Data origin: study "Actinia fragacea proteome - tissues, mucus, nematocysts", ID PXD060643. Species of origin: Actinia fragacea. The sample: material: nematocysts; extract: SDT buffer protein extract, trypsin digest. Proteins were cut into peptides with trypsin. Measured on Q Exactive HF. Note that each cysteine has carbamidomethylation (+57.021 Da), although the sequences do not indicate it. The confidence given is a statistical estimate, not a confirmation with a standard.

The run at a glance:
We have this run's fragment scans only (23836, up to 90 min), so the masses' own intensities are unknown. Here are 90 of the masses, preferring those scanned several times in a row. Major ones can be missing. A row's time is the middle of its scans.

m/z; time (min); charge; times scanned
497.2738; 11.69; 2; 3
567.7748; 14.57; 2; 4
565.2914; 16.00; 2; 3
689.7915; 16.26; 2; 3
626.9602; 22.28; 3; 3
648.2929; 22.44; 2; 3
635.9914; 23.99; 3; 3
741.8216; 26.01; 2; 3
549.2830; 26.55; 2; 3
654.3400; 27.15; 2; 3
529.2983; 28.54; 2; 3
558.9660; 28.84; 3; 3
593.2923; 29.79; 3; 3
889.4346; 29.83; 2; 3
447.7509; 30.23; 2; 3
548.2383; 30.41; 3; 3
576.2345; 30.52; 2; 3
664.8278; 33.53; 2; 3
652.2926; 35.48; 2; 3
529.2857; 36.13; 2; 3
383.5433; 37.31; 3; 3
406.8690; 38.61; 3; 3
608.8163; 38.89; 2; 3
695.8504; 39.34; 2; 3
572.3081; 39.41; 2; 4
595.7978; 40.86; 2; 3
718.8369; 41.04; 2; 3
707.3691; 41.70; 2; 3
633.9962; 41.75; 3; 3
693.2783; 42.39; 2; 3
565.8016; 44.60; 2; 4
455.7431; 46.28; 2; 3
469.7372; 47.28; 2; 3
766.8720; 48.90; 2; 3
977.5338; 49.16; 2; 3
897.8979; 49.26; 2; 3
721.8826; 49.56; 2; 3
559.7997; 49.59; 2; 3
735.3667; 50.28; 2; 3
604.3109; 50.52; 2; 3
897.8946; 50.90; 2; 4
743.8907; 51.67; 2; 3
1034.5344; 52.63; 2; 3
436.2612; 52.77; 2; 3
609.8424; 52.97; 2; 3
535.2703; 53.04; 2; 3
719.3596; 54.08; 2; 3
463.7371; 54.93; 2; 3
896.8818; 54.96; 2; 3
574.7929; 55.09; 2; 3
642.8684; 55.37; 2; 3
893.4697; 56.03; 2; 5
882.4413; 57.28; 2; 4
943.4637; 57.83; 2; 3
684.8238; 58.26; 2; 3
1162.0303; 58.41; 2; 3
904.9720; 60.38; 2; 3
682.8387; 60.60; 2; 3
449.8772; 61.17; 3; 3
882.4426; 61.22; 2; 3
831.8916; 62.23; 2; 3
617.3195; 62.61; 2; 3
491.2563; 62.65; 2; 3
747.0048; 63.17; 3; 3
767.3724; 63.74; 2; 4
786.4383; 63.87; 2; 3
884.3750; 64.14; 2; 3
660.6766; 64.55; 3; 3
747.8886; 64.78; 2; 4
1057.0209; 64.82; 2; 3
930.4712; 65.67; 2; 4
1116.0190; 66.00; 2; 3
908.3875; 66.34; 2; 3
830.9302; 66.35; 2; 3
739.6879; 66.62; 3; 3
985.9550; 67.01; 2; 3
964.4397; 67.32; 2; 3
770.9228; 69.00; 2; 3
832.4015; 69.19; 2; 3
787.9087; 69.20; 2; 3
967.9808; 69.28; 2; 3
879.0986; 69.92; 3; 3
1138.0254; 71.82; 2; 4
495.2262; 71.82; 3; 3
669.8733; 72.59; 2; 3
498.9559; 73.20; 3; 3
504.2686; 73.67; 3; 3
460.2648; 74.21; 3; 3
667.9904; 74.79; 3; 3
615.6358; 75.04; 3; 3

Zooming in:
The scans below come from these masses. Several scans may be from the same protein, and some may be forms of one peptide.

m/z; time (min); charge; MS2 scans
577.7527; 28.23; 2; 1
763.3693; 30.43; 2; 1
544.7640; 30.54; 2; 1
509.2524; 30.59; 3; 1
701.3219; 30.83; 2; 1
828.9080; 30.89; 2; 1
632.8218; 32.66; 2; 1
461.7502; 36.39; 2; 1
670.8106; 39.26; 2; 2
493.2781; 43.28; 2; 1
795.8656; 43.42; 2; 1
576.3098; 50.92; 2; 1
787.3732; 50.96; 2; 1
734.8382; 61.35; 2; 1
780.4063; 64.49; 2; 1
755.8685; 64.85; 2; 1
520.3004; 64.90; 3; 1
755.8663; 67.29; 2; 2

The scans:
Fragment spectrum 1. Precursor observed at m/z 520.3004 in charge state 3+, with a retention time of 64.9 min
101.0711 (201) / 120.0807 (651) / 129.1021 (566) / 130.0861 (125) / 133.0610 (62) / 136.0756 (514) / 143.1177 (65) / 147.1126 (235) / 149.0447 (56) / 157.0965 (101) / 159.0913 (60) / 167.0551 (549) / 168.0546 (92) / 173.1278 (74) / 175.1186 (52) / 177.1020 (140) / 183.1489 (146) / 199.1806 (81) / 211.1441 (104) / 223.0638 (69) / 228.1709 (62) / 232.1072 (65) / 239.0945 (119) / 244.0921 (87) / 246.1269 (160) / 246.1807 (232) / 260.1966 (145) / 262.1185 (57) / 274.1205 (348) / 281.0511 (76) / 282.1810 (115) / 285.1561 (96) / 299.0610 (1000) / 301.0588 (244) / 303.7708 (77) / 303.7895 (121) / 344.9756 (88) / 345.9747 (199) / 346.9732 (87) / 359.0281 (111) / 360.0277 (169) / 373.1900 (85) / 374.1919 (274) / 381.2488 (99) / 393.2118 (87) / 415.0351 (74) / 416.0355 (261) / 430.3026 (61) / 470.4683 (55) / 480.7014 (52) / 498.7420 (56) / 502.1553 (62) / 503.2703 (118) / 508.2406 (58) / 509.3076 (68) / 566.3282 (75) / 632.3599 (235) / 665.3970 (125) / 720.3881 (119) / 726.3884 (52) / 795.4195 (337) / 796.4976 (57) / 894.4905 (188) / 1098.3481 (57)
Assigned peaks: 147.1126 -> y1; 260.1966 -> y2; 430.3026 -> y4; 632.3599 -> y6; 795.4195 -> y7; 894.4905 -> y8; 157.0965 -> b2; 285.1561 -> b3; 566.3282 -> b6; 665.3970 -> b7; 130.0861 -> y1-NH3; 129.1021 -> a2; 282.1810 -> internal PIA; 381.2488 -> internal PIAV; 101.0711 -> imm Q; 136.0756 -> imm Y
Ranking:
  GVQPIAVVYSDGIIK, 99%

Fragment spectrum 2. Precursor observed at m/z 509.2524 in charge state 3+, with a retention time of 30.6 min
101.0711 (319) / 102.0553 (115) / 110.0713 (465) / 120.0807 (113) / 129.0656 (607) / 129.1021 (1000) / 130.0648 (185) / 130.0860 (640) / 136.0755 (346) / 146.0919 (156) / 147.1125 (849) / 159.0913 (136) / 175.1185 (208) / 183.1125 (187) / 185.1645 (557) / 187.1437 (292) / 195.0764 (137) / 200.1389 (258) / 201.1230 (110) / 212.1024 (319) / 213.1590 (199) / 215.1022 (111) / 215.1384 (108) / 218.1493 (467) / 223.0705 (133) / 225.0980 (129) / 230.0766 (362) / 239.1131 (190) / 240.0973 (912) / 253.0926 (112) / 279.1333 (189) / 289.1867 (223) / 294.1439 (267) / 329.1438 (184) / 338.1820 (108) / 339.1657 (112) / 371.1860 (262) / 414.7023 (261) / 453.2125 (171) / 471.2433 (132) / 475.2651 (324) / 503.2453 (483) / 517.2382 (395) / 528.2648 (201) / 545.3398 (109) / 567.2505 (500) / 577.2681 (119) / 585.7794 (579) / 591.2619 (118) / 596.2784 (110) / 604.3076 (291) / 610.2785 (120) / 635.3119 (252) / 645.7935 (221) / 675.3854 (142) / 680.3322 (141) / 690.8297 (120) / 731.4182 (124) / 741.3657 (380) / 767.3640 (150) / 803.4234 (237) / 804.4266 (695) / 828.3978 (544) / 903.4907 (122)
Assigned peaks: 147.1125 -> y1; 218.1493 -> y2; 289.1867 -> y3; 475.2651 -> y4; 604.3076 -> y5; 741.3657 -> y6; 371.1860 -> y6++; 828.3978 -> y7; 414.7023 -> y7++; 471.2433 -> y8++; 528.2648 -> y9++; 585.7794 -> y10++; 635.3119 -> y11++; 129.1021 -> y1-H2O; 130.0860 -> y1-NH3; 200.1389 -> y2-H2O; 201.1230 -> y2-NH3; 294.1439 -> y5-NH3++; 577.2681 -> y10-NH3++; 690.8297 -> y12-NH3++; 239.1131 -> b2-H2O; 240.0973 -> b2-NH3; 338.1820 -> b3-H2O; 339.1657 -> b3-NH3; 453.2125 -> b4-H2O; 567.2505 -> b5-H2O; 680.3322 -> b6-H2O; 767.3640 -> b7-H2O; 517.2382 -> b9-H2O++; 610.2785 -> b10-H2O++; 645.7935 -> b11-H2O++; 101.0711 -> a1; 503.2453 -> precursor-H2O+++; 215.1022 -> internal VD; 225.0980 -> internal SH; 230.0766 -> internal DN; 329.1438 -> internal VDN; 102.0553 -> imm E; 110.0713 -> imm H; 159.0913 -> imm W
Ranking:
  QQVDNLSHEWAAK, 99%

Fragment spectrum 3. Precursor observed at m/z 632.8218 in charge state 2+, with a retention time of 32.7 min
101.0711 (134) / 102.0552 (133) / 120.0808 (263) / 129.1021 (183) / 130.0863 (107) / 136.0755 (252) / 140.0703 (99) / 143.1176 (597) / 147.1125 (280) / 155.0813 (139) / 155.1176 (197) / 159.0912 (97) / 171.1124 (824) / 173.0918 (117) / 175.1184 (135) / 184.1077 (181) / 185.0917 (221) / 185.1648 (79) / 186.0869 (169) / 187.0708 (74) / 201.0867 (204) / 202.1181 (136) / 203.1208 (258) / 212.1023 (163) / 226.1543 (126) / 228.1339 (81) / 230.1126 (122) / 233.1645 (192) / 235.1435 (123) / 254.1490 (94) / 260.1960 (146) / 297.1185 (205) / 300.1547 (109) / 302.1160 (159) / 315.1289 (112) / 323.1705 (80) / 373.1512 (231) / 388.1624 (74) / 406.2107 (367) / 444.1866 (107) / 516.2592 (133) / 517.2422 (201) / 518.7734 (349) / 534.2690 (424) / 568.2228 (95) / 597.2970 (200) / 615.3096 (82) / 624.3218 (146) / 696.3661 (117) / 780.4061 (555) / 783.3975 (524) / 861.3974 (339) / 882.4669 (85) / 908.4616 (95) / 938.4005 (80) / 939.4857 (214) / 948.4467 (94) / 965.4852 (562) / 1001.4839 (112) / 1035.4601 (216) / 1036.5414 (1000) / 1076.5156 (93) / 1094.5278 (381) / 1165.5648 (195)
Assigned peaks: 147.1125 -> y1; 406.2107 -> y3; 534.2690 -> y4; 780.4061 -> y6; 908.4616 -> y7; 965.4852 -> y8; 1094.5278 -> y9; 1165.5648 -> y10; 171.1124 -> b2; 300.1547 -> b3; 129.1021 -> y1-H2O; 130.0863 -> y1-NH3; 516.2592 -> y4-H2O; 517.2422 -> y4-NH3; 1076.5156 -> y9-H2O; 143.1176 -> a2; 297.1185 -> internal EGQ-H2O; 315.1289 -> internal EGQ; 388.1624 -> internal VQC; 101.0711 -> imm Q; 102.0552 -> imm E; 120.0808 -> imm F
Ranking:
  VAEGQFVQCVK, 99%
Likely interfering peptide: QTPGVSVASYTR (2+, m/z 633.33): 175.1184 -> y1; 230.1126 -> b2; 597.2970 -> y5; 696.3661 -> y6; 783.3975 -> y7; 882.4669 -> y8; 939.4857 -> y9; 1036.5414 -> y10

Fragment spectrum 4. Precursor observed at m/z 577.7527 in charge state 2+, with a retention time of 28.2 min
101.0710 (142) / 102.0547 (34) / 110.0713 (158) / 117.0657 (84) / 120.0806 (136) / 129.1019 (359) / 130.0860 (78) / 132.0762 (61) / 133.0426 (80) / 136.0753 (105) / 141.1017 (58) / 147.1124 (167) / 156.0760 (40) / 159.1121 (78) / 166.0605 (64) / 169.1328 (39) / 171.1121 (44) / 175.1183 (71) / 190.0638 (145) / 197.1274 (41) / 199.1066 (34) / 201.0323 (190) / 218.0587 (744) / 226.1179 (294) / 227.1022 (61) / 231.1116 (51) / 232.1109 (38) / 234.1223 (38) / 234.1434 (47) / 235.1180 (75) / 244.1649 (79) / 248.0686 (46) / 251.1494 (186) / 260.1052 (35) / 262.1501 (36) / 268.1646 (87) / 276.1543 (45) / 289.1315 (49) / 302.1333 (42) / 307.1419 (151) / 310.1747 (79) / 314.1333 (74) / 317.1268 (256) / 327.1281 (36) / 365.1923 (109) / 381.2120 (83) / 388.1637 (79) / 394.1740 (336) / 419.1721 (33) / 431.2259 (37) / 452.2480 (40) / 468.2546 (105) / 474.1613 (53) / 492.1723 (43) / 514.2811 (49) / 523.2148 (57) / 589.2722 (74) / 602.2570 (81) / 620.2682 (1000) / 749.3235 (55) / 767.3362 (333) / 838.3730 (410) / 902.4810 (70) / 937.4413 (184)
Assigned peaks: 147.1124 -> y1; 307.1419 -> y2; 394.1740 -> y3; 523.2148 -> y4; 620.2682 -> y5; 767.3362 -> y6; 838.3730 -> y7; 937.4413 -> y8; 218.0587 -> b2; 317.1268 -> b3; 388.1637 -> b4; 129.1019 -> y1-H2O; 130.0860 -> y1-NH3; 602.2570 -> y5-H2O; 749.3235 -> y6-H2O; 190.0638 -> a2; 289.1315 -> a3; 171.1121 -> internal VA; 199.1066 -> internal PE-CO; 227.1022 -> internal PE; 232.1109 -> internal CV-CO; 248.0686 -> internal SC; 260.1052 -> internal CV; 314.1333 -> internal PES; 474.1613 -> internal PESC; 102.0547 -> imm E; 120.0806 -> imm F; 133.0426 -> imm C(cam)
Ranking:
  GCVAFPESCK, 99%

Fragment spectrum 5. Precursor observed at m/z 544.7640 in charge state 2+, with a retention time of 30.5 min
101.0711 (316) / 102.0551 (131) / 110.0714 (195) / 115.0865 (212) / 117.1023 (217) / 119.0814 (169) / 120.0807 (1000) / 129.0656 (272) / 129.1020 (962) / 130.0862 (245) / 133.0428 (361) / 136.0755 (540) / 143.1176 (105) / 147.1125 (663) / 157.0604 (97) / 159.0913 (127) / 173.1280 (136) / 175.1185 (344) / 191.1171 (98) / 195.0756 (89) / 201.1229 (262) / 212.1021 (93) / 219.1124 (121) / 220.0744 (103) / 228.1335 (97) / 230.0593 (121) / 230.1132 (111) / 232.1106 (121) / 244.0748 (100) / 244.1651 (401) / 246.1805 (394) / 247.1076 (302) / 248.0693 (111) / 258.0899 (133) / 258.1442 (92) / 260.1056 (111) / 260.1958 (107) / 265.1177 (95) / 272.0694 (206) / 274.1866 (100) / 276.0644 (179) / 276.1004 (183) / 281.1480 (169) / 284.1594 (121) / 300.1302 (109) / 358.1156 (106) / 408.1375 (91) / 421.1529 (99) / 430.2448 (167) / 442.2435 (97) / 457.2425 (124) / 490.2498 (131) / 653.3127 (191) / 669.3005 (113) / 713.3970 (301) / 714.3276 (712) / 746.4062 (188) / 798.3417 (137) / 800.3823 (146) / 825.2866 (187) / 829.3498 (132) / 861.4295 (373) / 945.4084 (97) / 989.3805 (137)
Assigned peaks: 147.1125 -> y1; 244.1651 -> y2; 430.2448 -> y3; 713.3970 -> y6; 248.0693 -> b2; 129.1020 -> y1-H2O; 130.0862 -> y1-NH3; 230.0593 -> b2-H2O; 358.1156 -> b3-H2O; 133.0428 -> a1; 220.0744 -> a2; 101.0711 -> imm Q; 159.0913 -> imm W
Ranking:
  CSQPSVWPK, 80%
  something unlisted, 20%

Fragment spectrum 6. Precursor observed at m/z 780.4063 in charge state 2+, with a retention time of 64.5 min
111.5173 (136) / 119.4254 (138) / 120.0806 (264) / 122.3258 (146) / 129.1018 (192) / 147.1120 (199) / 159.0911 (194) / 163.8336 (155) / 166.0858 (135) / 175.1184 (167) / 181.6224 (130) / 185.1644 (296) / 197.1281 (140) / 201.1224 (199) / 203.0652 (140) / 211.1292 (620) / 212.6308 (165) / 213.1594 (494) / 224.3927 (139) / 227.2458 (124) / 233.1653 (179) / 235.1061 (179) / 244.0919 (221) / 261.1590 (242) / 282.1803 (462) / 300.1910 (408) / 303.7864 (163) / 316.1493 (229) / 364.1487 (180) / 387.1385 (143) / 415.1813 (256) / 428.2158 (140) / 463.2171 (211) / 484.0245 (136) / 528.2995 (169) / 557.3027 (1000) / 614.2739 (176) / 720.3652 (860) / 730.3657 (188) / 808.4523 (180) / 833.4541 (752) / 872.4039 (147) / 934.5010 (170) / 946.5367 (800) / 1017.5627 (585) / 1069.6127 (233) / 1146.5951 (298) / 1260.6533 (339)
Assigned peaks: 175.1184 -> y1; 557.3027 -> y5; 720.3652 -> y6; 833.4541 -> y7; 946.5367 -> y8; 1017.5627 -> y9; 1260.6533 -> y11; 415.1813 -> b4; 614.2739 -> b6; 428.2158 -> internal IDQA
Ranking:
  ADIDQALLYPVEGR, 99%

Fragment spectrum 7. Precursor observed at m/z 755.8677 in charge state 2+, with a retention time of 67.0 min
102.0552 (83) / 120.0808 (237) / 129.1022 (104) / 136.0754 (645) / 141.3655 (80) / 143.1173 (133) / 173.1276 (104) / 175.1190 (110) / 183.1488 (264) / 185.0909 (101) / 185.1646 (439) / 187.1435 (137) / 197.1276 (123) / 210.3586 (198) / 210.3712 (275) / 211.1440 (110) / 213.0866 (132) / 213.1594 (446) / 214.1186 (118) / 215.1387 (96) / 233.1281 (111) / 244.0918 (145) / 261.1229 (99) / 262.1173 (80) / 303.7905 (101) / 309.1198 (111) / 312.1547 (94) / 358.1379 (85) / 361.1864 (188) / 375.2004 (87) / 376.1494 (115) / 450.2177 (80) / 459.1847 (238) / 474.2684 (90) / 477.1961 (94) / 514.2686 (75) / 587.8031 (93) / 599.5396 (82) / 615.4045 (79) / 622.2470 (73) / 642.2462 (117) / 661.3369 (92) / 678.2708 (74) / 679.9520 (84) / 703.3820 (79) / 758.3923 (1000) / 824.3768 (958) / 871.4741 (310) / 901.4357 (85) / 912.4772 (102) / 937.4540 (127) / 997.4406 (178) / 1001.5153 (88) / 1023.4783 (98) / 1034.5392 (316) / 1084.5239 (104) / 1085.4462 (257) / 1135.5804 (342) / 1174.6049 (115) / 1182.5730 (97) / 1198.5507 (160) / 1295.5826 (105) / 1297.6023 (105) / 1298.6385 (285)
Assigned peaks: 175.1190 -> y1; 514.2686 -> y5; 661.3369 -> y6; 758.3923 -> y7; 871.4741 -> y8; 1034.5392 -> y9; 1135.5804 -> y10; 1298.6385 -> y11; 213.0866 -> b2; 376.1494 -> b3; 477.1961 -> b4; 358.1379 -> b3-H2O; 459.1847 -> b4-H2O; 622.2470 -> b5-H2O; 185.0909 -> a2; 120.0808 -> imm F; 136.0754 -> imm Y
Ranking:
  DPYTYLPFGQGPR, 99%

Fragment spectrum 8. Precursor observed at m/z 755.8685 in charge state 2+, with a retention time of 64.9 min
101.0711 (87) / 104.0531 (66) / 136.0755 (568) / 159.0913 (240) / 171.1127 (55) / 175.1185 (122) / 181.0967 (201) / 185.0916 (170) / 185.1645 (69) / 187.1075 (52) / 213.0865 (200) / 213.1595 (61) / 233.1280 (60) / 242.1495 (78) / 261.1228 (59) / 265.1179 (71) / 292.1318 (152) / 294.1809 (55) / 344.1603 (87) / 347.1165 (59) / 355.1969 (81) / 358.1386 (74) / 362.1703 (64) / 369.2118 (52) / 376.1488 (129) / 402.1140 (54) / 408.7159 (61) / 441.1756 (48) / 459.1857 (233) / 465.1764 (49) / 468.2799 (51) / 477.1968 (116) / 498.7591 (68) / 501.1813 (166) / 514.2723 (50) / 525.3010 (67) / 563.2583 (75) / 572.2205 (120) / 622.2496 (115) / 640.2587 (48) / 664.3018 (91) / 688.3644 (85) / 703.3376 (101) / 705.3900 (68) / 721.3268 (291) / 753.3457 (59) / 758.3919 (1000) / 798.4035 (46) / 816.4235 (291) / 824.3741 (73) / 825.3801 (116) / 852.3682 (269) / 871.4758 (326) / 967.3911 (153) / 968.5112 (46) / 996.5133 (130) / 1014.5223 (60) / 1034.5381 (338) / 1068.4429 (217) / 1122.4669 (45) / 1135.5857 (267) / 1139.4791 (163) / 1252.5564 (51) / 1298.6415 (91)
Same precursor as scan 7, but 2 min earlier. Recurring here: that scan's b4, y1, y5, y7, y8, y9, y10 and y11.
Assigned peaks: 175.1185 -> y1; 514.2723 -> y5; 758.3919 -> y7; 871.4758 -> y8; 1034.5381 -> y9; 1135.5857 -> y10; 1298.6415 -> y11; 213.0865 -> b2; 376.1488 -> b3; 477.1968 -> b4; 640.2587 -> b5; 753.3457 -> b6; 358.1386 -> b3-H2O; 459.1857 -> b4-H2O; 622.2496 -> b5-H2O; 185.0916 -> a2; 233.1280 -> internal PY-CO; 261.1228 -> internal PY; 265.1179 -> internal YT; 344.1603 -> internal PYT-H2O; 362.1703 -> internal PYT; 101.0711 -> imm Q; 136.0755 -> imm Y
Ranking:
  DPYTYLPFGQGPR, 99%
Likely interfering peptide: IPSAVGYQPTLATDMGTMQER (3+, m/z 756.03): 369.2118 -> b4; 468.2799 -> b5; 525.3010 -> b6; 563.2583 -> y4; 664.3018 -> y5; 688.3644 -> b7; 721.3268 -> y6; 816.4235 -> b8; 852.3682 -> y7; 967.3911 -> y8; 1014.5223 -> b10; 1068.4429 -> y9; 1139.4791 -> y10; 1252.5564 -> y11

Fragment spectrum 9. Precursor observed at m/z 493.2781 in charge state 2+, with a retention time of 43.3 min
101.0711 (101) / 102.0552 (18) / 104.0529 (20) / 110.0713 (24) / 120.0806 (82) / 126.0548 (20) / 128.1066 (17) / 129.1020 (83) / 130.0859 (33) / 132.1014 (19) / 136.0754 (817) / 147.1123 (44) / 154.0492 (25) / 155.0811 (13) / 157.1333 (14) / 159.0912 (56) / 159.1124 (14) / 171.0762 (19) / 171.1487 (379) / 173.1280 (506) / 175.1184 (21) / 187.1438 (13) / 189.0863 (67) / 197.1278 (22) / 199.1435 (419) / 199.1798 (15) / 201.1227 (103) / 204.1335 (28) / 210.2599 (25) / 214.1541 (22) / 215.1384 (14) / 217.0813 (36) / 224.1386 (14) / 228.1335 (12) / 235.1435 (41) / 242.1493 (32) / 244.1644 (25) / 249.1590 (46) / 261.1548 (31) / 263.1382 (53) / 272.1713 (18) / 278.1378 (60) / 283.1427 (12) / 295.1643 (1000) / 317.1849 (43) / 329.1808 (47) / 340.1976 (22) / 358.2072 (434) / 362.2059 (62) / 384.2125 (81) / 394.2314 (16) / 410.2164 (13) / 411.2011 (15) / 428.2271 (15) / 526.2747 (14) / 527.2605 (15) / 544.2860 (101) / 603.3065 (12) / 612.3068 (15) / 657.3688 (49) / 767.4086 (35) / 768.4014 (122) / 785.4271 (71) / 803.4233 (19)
Assigned peaks: 147.1123 -> y1; 204.1335 -> y2; 261.1548 -> y3; 358.2072 -> y4; 544.2860 -> y5; 657.3688 -> y6; 785.4271 -> y7; 201.1227 -> b2; 329.1808 -> b3; 129.1020 -> y1-H2O; 130.0859 -> y1-NH3; 340.1976 -> y4-H2O; 527.2605 -> y5-NH3; 768.4014 -> y7-NH3; 173.1280 -> a2; 428.2271 -> internal QLW; 101.0711 -> imm Q; 159.0912 -> imm W
Ranking:
  TVQLWPGGK, 99%

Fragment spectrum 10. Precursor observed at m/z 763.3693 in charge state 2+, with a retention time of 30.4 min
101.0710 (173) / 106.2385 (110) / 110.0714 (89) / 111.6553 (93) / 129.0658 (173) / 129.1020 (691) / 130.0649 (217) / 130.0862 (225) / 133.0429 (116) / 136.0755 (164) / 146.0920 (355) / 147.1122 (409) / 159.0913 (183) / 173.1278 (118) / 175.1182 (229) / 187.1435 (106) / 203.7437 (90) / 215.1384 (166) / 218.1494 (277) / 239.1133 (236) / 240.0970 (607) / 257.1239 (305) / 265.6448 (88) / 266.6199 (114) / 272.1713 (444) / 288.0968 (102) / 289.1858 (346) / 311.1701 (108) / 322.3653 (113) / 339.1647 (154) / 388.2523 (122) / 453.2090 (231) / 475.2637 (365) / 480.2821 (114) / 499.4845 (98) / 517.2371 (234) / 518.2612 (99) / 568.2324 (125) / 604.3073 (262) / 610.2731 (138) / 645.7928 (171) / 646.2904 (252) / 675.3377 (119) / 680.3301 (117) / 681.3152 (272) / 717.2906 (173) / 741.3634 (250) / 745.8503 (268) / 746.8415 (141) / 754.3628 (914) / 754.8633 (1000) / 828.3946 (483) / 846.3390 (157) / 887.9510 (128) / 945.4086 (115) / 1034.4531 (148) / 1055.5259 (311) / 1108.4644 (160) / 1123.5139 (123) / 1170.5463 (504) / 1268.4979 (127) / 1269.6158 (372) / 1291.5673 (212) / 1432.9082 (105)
The same neutral mass as scan 2, in a different charge state and at about the same time. Recurring here: that scan's y1, y2, y3, y4, y5, y6 and y7.
Assigned peaks: 147.1122 -> y1; 218.1494 -> y2; 289.1858 -> y3; 475.2637 -> y4; 604.3073 -> y5; 741.3634 -> y6; 828.3946 -> y7; 1055.5259 -> y9; 1170.5463 -> y10; 1269.6158 -> y11; 257.1239 -> b2; 129.1020 -> y1-H2O; 130.0862 -> y1-NH3; 239.1133 -> b2-H2O; 240.0970 -> b2-NH3; 339.1647 -> b3-NH3; 453.2090 -> b4-H2O; 568.2324 -> b5-NH3; 680.3301 -> b6-H2O; 681.3152 -> b6-NH3; 1034.4531 -> b9-NH3; 517.2371 -> b9-H2O++; 610.2731 -> b10-H2O++; 1291.5673 -> b11-NH3; 645.7928 -> b11-H2O++; 646.2904 -> b11-NH3++; 101.0710 -> a1; 754.3628 -> precursor-H2O++; 754.8633 -> precursor-NH3++; 110.0714 -> imm H; 159.0913 -> imm W
Ranking:
  QQVDNLSHEWAAK, 90%
Likely interfering peptide: RMEANDEVYCLK (2+, m/z 764.35): 717.2906 -> b6; 846.3390 -> b7; 945.4086 -> b8; 1108.4644 -> b9; 1268.4979 -> b10

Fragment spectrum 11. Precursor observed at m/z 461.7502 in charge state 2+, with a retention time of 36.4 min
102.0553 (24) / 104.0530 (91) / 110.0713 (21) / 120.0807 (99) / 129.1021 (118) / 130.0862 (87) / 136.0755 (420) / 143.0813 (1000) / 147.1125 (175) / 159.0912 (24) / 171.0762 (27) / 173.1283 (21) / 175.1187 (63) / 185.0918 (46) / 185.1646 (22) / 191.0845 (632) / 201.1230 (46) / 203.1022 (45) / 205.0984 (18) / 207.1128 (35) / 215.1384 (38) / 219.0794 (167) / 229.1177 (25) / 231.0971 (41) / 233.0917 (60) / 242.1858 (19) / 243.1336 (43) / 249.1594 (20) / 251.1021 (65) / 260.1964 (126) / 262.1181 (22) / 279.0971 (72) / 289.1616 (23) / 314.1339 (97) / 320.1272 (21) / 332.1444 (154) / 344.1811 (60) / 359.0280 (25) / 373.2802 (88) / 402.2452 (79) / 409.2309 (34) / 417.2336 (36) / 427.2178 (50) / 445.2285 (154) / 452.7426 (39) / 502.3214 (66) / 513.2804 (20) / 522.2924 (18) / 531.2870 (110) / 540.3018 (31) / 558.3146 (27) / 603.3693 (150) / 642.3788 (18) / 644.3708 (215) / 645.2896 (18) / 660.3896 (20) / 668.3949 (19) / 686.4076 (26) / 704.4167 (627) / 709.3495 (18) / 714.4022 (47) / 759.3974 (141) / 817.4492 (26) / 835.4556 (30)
Assigned peaks: 147.1125 -> y1; 260.1964 -> y2; 373.2802 -> y3; 502.3214 -> y4; 603.3693 -> y5; 704.4167 -> y6; 835.4556 -> y7; 219.0794 -> b2; 320.1272 -> b3; 129.1021 -> y1-H2O; 130.0862 -> y1-NH3; 242.1858 -> y2-H2O; 686.4076 -> y6-H2O; 817.4492 -> y7-H2O; 409.2309 -> y7-H2O++; 645.2896 -> b6-H2O; 191.0845 -> a2; 452.7426 -> precursor-H2O++; 314.1339 -> internal TTE-H2O; 332.1444 -> internal TTE; 344.1811 -> internal TEL; 445.2285 -> internal TTEL; 102.0553 -> imm E; 104.0530 -> imm M
Ranking:
  SMTTELLK, 99%

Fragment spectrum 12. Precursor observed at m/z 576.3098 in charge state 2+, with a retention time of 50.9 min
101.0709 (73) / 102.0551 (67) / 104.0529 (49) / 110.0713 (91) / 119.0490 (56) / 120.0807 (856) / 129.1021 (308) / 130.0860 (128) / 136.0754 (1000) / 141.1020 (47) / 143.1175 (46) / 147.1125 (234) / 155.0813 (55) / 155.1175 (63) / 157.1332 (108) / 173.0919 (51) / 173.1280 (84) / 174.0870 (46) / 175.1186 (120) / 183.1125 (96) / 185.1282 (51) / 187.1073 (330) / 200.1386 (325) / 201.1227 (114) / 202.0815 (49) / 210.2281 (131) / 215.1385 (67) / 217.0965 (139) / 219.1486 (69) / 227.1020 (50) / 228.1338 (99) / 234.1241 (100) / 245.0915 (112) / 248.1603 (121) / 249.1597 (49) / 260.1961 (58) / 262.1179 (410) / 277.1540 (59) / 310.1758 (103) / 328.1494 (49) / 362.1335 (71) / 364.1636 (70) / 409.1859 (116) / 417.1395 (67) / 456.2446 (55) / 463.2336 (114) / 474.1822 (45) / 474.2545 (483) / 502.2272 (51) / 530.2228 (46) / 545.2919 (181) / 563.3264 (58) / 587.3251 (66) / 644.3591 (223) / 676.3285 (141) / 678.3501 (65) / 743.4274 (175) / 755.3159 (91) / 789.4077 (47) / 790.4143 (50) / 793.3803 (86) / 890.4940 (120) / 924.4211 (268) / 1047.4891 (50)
Assigned peaks: 147.1125 -> y1; 248.1603 -> y2; 474.2545 -> y4; 545.2919 -> y5; 644.3591 -> y6; 743.4274 -> y7; 890.4940 -> y8; 262.1179 -> b2; 409.1859 -> b3; 129.1021 -> y1-H2O; 130.0860 -> y1-NH3; 456.2446 -> y4-H2O; 245.0915 -> b2-NH3; 234.1241 -> a2; 328.1494 -> internal PET; 102.0551 -> imm E; 120.0807 -> imm F
Ranking:
  FNFVVAPETK, 99%

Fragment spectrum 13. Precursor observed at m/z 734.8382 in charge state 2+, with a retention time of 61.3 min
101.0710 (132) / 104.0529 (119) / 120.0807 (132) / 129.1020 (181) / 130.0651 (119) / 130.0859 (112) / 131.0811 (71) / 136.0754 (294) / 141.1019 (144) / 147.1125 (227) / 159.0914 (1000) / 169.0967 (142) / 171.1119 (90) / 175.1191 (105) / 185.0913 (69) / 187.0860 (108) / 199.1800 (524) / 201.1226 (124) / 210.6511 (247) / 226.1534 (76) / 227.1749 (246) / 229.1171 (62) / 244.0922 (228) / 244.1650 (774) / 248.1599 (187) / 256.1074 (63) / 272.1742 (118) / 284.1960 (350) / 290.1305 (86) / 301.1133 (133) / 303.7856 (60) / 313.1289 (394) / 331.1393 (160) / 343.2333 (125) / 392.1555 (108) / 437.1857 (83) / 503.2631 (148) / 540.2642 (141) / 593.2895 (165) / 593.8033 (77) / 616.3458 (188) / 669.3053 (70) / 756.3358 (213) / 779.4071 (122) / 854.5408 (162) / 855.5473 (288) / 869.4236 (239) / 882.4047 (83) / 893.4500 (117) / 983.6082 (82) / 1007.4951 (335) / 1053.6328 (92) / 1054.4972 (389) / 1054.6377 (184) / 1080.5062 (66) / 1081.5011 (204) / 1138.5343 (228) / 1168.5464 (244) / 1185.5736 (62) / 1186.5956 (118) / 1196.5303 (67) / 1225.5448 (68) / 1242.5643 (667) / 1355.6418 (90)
Assigned peaks: 147.1125 -> y1; 244.1650 -> y2; 343.2333 -> y3; 503.2631 -> y4; 616.3458 -> y5; 779.4071 -> y6; 893.4500 -> y7; 1007.4951 -> y8; 1138.5343 -> y9; 331.1393 -> b3; 129.1020 -> y1-H2O; 130.0859 -> y1-NH3; 226.1534 -> y2-H2O; 313.1289 -> b3-H2O; 392.1555 -> internal NNY; 437.1857 -> internal YLC; 104.0529 -> imm M; 136.0754 -> imm Y; 159.0914 -> imm W
Ranking:
  GSWMNNYLCVPK, 99%

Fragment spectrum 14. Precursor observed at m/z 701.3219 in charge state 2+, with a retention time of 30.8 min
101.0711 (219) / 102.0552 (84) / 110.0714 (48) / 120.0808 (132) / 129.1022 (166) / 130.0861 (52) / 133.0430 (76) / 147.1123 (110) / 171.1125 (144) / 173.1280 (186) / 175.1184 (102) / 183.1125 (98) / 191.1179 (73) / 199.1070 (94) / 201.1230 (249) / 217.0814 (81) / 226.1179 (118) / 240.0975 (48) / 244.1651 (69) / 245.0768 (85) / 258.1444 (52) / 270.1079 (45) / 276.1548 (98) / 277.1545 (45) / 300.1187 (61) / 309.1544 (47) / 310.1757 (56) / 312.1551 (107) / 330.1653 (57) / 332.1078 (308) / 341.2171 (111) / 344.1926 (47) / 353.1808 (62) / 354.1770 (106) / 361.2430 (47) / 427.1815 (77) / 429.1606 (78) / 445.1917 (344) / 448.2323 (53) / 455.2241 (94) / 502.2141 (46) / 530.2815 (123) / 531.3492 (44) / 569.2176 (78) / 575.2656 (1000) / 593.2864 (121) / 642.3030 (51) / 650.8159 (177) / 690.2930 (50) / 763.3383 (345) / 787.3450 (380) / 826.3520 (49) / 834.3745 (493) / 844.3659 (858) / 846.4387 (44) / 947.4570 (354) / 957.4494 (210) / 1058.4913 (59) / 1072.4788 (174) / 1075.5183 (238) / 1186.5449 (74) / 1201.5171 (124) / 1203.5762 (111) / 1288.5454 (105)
Assigned peaks: 147.1123 -> y1; 276.1548 -> y2; 575.2656 -> y5; 690.2930 -> y6; 787.3450 -> y7; 844.3659 -> y8; 957.4494 -> y9; 1072.4788 -> y10; 1201.5171 -> y11; 1288.5454 -> y12; 201.1230 -> b2; 330.1653 -> b3; 445.1917 -> b4; 129.1022 -> y1-H2O; 130.0861 -> y1-NH3; 258.1444 -> y2-H2O; 826.3520 -> y8-H2O; 183.1125 -> b2-H2O; 312.1551 -> b3-H2O; 427.1815 -> b4-H2O; 173.1280 -> a2; 171.1125 -> internal LG; 217.0814 -> internal SE; 245.0768 -> internal ED; 270.1079 -> internal GPD; 300.1187 -> internal DPS; 332.1078 -> internal SED; 429.1606 -> internal PSDE; 102.0552 -> imm E
Ranking:
  LSEDLGPDPSDEK, 99%

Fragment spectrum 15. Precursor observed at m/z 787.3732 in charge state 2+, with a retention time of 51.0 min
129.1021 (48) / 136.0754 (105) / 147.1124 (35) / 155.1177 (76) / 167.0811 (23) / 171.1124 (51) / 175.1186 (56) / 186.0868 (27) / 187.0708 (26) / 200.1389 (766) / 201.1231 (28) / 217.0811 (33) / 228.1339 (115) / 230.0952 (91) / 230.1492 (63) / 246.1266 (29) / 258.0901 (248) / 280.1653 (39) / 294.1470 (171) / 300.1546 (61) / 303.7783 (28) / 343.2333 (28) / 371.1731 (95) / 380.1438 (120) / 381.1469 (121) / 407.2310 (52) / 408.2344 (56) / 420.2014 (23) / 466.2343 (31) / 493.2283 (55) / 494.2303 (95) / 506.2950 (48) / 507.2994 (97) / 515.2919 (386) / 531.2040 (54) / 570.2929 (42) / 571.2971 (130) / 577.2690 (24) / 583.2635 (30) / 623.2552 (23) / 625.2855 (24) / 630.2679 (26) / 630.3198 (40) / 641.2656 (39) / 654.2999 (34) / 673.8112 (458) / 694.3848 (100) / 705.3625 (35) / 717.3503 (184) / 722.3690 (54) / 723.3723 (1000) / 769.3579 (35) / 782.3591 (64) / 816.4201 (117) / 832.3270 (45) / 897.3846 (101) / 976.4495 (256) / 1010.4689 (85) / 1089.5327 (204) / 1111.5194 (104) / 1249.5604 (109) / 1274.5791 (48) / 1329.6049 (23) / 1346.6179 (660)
Assigned peaks: 175.1186 -> y1; 420.2014 -> y4; 583.2635 -> y5; 654.2999 -> y6; 782.3591 -> y7; 897.3846 -> y8; 1010.4689 -> y9; 1111.5194 -> y10; 1274.5791 -> y11; 171.1124 -> b2; 300.1546 -> b3; 136.0754 -> imm Y
Ranking:
  LGEYTIDQAYGGMR, 90%

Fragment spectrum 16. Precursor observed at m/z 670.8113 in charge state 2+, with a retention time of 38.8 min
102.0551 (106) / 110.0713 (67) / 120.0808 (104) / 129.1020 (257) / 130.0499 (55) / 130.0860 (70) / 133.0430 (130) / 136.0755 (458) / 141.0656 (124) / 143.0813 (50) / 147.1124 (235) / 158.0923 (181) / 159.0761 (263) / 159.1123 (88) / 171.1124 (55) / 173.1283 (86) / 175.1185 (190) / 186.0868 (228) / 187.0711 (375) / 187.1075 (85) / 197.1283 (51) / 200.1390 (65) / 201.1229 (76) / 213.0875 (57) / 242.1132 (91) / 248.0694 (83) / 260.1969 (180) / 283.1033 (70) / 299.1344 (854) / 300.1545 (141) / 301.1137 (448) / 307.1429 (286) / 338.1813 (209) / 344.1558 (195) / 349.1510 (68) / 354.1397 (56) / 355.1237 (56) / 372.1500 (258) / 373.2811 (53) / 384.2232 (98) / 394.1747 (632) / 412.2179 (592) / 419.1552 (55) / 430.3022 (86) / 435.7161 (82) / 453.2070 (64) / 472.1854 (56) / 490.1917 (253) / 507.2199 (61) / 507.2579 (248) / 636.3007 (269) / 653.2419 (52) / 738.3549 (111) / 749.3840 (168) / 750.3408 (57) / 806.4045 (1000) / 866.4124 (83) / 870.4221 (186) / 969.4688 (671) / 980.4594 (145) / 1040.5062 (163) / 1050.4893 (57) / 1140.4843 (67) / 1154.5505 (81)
Assigned peaks: 147.1124 -> y1; 307.1429 -> y2; 394.1747 -> y3; 507.2579 -> y4; 636.3007 -> y5; 749.3840 -> y6; 806.4045 -> y7; 969.4688 -> y8; 1040.5062 -> y9; 1154.5505 -> y10; 187.0711 -> b2; 301.1137 -> b3; 372.1500 -> b4; 129.1020 -> y1-H2O; 130.0860 -> y1-NH3; 283.1033 -> b3-H2O; 354.1397 -> b4-H2O; 355.1237 -> b4-NH3; 159.0761 -> a2; 344.1558 -> a4; 158.0923 -> internal NA-CO; 171.1124 -> internal GL; 173.1283 -> internal IS-CO; 186.0868 -> internal NA; 201.1229 -> internal IS; 248.0694 -> internal SC; 300.1545 -> internal GLE; 349.1510 -> internal NAY; 490.1917 -> internal EISC; 102.0551 -> imm E; 133.0430 -> imm C(cam); 136.0755 -> imm Y
Ranking:
  GENAYGLEISCK, 99%

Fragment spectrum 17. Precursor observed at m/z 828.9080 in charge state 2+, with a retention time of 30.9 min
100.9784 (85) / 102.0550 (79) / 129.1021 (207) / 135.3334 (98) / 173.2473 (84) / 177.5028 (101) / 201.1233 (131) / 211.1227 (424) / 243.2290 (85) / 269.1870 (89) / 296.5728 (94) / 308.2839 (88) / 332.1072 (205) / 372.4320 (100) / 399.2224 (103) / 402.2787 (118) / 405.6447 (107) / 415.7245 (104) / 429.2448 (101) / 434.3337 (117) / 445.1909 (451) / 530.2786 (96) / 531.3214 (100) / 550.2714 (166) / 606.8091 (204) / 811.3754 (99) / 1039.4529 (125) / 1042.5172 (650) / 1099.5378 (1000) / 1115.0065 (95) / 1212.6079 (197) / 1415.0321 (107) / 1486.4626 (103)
Relative to scan 14, the neutral mass is about 255.17 Da heavier. Recurring here: that scan's b2 and b4. Moved by the same mass: that scan's y1 to 402.2787 (y3 here), y2 to 531.3214 (y4 here), y7 to 1042.5172 (y9 here), y8 to 1099.5378 (y10 here), y9 to 1212.6079 (y11 here).
Assigned peaks: 402.2787 -> y3; 531.3214 -> y4; 415.7245 -> y7++; 1042.5172 -> y9; 1099.5378 -> y10; 550.2714 -> y10++; 1212.6079 -> y11; 606.8091 -> y11++; 201.1233 -> b2; 445.1909 -> b4; 332.1072 -> internal SED; 102.0550 -> imm E
Ranking:
  LSEDLGPDPSDEKVR, 99%

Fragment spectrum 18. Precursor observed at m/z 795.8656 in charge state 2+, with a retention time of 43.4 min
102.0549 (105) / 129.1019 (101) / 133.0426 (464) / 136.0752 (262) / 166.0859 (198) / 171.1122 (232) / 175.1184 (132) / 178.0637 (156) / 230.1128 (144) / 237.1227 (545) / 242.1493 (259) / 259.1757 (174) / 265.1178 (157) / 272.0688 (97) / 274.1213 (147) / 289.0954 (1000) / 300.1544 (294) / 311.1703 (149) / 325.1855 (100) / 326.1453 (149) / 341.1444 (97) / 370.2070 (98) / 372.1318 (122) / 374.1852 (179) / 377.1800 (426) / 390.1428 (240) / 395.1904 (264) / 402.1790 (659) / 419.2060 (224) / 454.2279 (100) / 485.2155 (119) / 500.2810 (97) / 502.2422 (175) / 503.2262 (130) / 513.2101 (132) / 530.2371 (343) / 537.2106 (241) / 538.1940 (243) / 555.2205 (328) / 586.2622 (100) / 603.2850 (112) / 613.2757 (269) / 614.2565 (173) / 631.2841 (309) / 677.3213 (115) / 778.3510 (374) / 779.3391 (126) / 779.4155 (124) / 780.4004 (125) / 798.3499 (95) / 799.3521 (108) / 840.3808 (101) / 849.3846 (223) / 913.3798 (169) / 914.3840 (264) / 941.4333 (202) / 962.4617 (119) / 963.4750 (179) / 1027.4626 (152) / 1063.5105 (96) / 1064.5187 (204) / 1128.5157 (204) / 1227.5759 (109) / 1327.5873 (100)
Assigned peaks: 175.1184 -> y1; 798.3499 -> y7; 913.3798 -> y8; 171.1122 -> b2; 300.1544 -> b3; 849.3846 -> y8-CH4SO; 962.4617 -> y9-CH4SO; 1063.5105 -> y10-CH4SO; 102.0549 -> imm E; 136.0752 -> imm Y; 799.3521 -> y7 13C; 914.3840 -> y8 13C; 1064.5187 -> y10-CH4SO 13C
Ranking:
  LGEYTIDQAYGGM(ox)R with an M+1 precursor, 60%
  something unlisted, 40%

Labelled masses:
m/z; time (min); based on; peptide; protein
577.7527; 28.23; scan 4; GCVAFPESCK; Ferric-chelate reductase 1 (A0A6P8HD28)
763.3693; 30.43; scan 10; QQVDNLSHEWAAK; Citrate synthase (A0A6P8HZ75)
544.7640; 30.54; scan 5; CSQPSVWPK (uncertain); Ribose-phosphate pyrophosphokinase 4-like (A0A6P8J9A0), if the peptide is right
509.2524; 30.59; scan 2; QQVDNLSHEWAAK; Citrate synthase (A0A6P8HZ75)
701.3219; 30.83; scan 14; LSEDLGPDPSDEK; Citrate synthase (A0A6P8HZ75)
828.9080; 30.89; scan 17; LSEDLGPDPSDEKVR; Citrate synthase (A0A6P8HZ75)
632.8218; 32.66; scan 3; VAEGQFVQCVK; Ribose-phosphate pyrophosphokinase 4-like (A0A6P8J9A0)
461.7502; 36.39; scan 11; SMTTELLK; Citrate synthase (A0A6P8HZ75)
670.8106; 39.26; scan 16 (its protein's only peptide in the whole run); GENAYGLEISCK; phosphatidylinositol-3,5-bisphosphate 3-phosphatase (A0A6P8J1X9) (rests on one peptide)
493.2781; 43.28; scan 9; TVQLWPGGK; Metalloendopeptidase (A0A6P8J4F4)
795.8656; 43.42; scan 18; LGEYTIDQAYGGM(ox)R with an M+1 precursor (uncertain); Citrate synthase (A0A6P8HZ75), if the peptide is right
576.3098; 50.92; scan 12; FNFVVAPETK; Cytochrome P450 3A24-like (A0A6P8I5D2)
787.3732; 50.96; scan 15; LGEYTIDQAYGGMR; Citrate synthase (A0A6P8HZ75)
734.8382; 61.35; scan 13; GSWMNNYLCVPK; Metalloendopeptidase (A0A6P8J4F4)
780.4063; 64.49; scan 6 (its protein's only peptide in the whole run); ADIDQALLYPVEGR; Short-chain collagen C4-like (A0A6P8ISP9) (rests on one peptide)
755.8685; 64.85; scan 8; DPYTYLPFGQGPR; a variant or close relative of Cytochrome P450 3A24-like (A0A6P8I5D2)
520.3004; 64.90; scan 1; GVQPIAVVYSDGIIK; Ferric-chelate reductase 1 (A0A6P8HD28)
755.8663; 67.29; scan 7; DPYTYLPFGQGPR; a variant or close relative of Cytochrome P450 3A24-like (A0A6P8I5D2)

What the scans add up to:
- Scans 1 and 4: 2 peptides of Ferric-chelate reductase 1 (LOC116290120, A0A6P8HD28, Actinia tenebrosa). These scans cover residues 207-216 and 288-302 of its 624 residues.
- Scans 2, 10, 11, 14, 15 and 17: 5 peptides of Citrate synthase (LOC116294454, A0A6P8HZ75, Actinia tenebrosa). These scans cover residues 68-81, 140-152, 322-336 and 458-465 of its 470 residues. Scan 18 may belong here too.
- Scans 7, 8 and 12: 2 peptides of Cytochrome P450 3A24-like (LOC116298736, A0A6P8I5D2, Actinia tenebrosa) or of its close relatives.
- Scans 9 and 13: 2 peptides of Metalloendopeptidase (LOC116308605, A0A6P8J4F4, Actinia tenebrosa). These scans cover residues 38-46 and 498-509 of its 553 residues.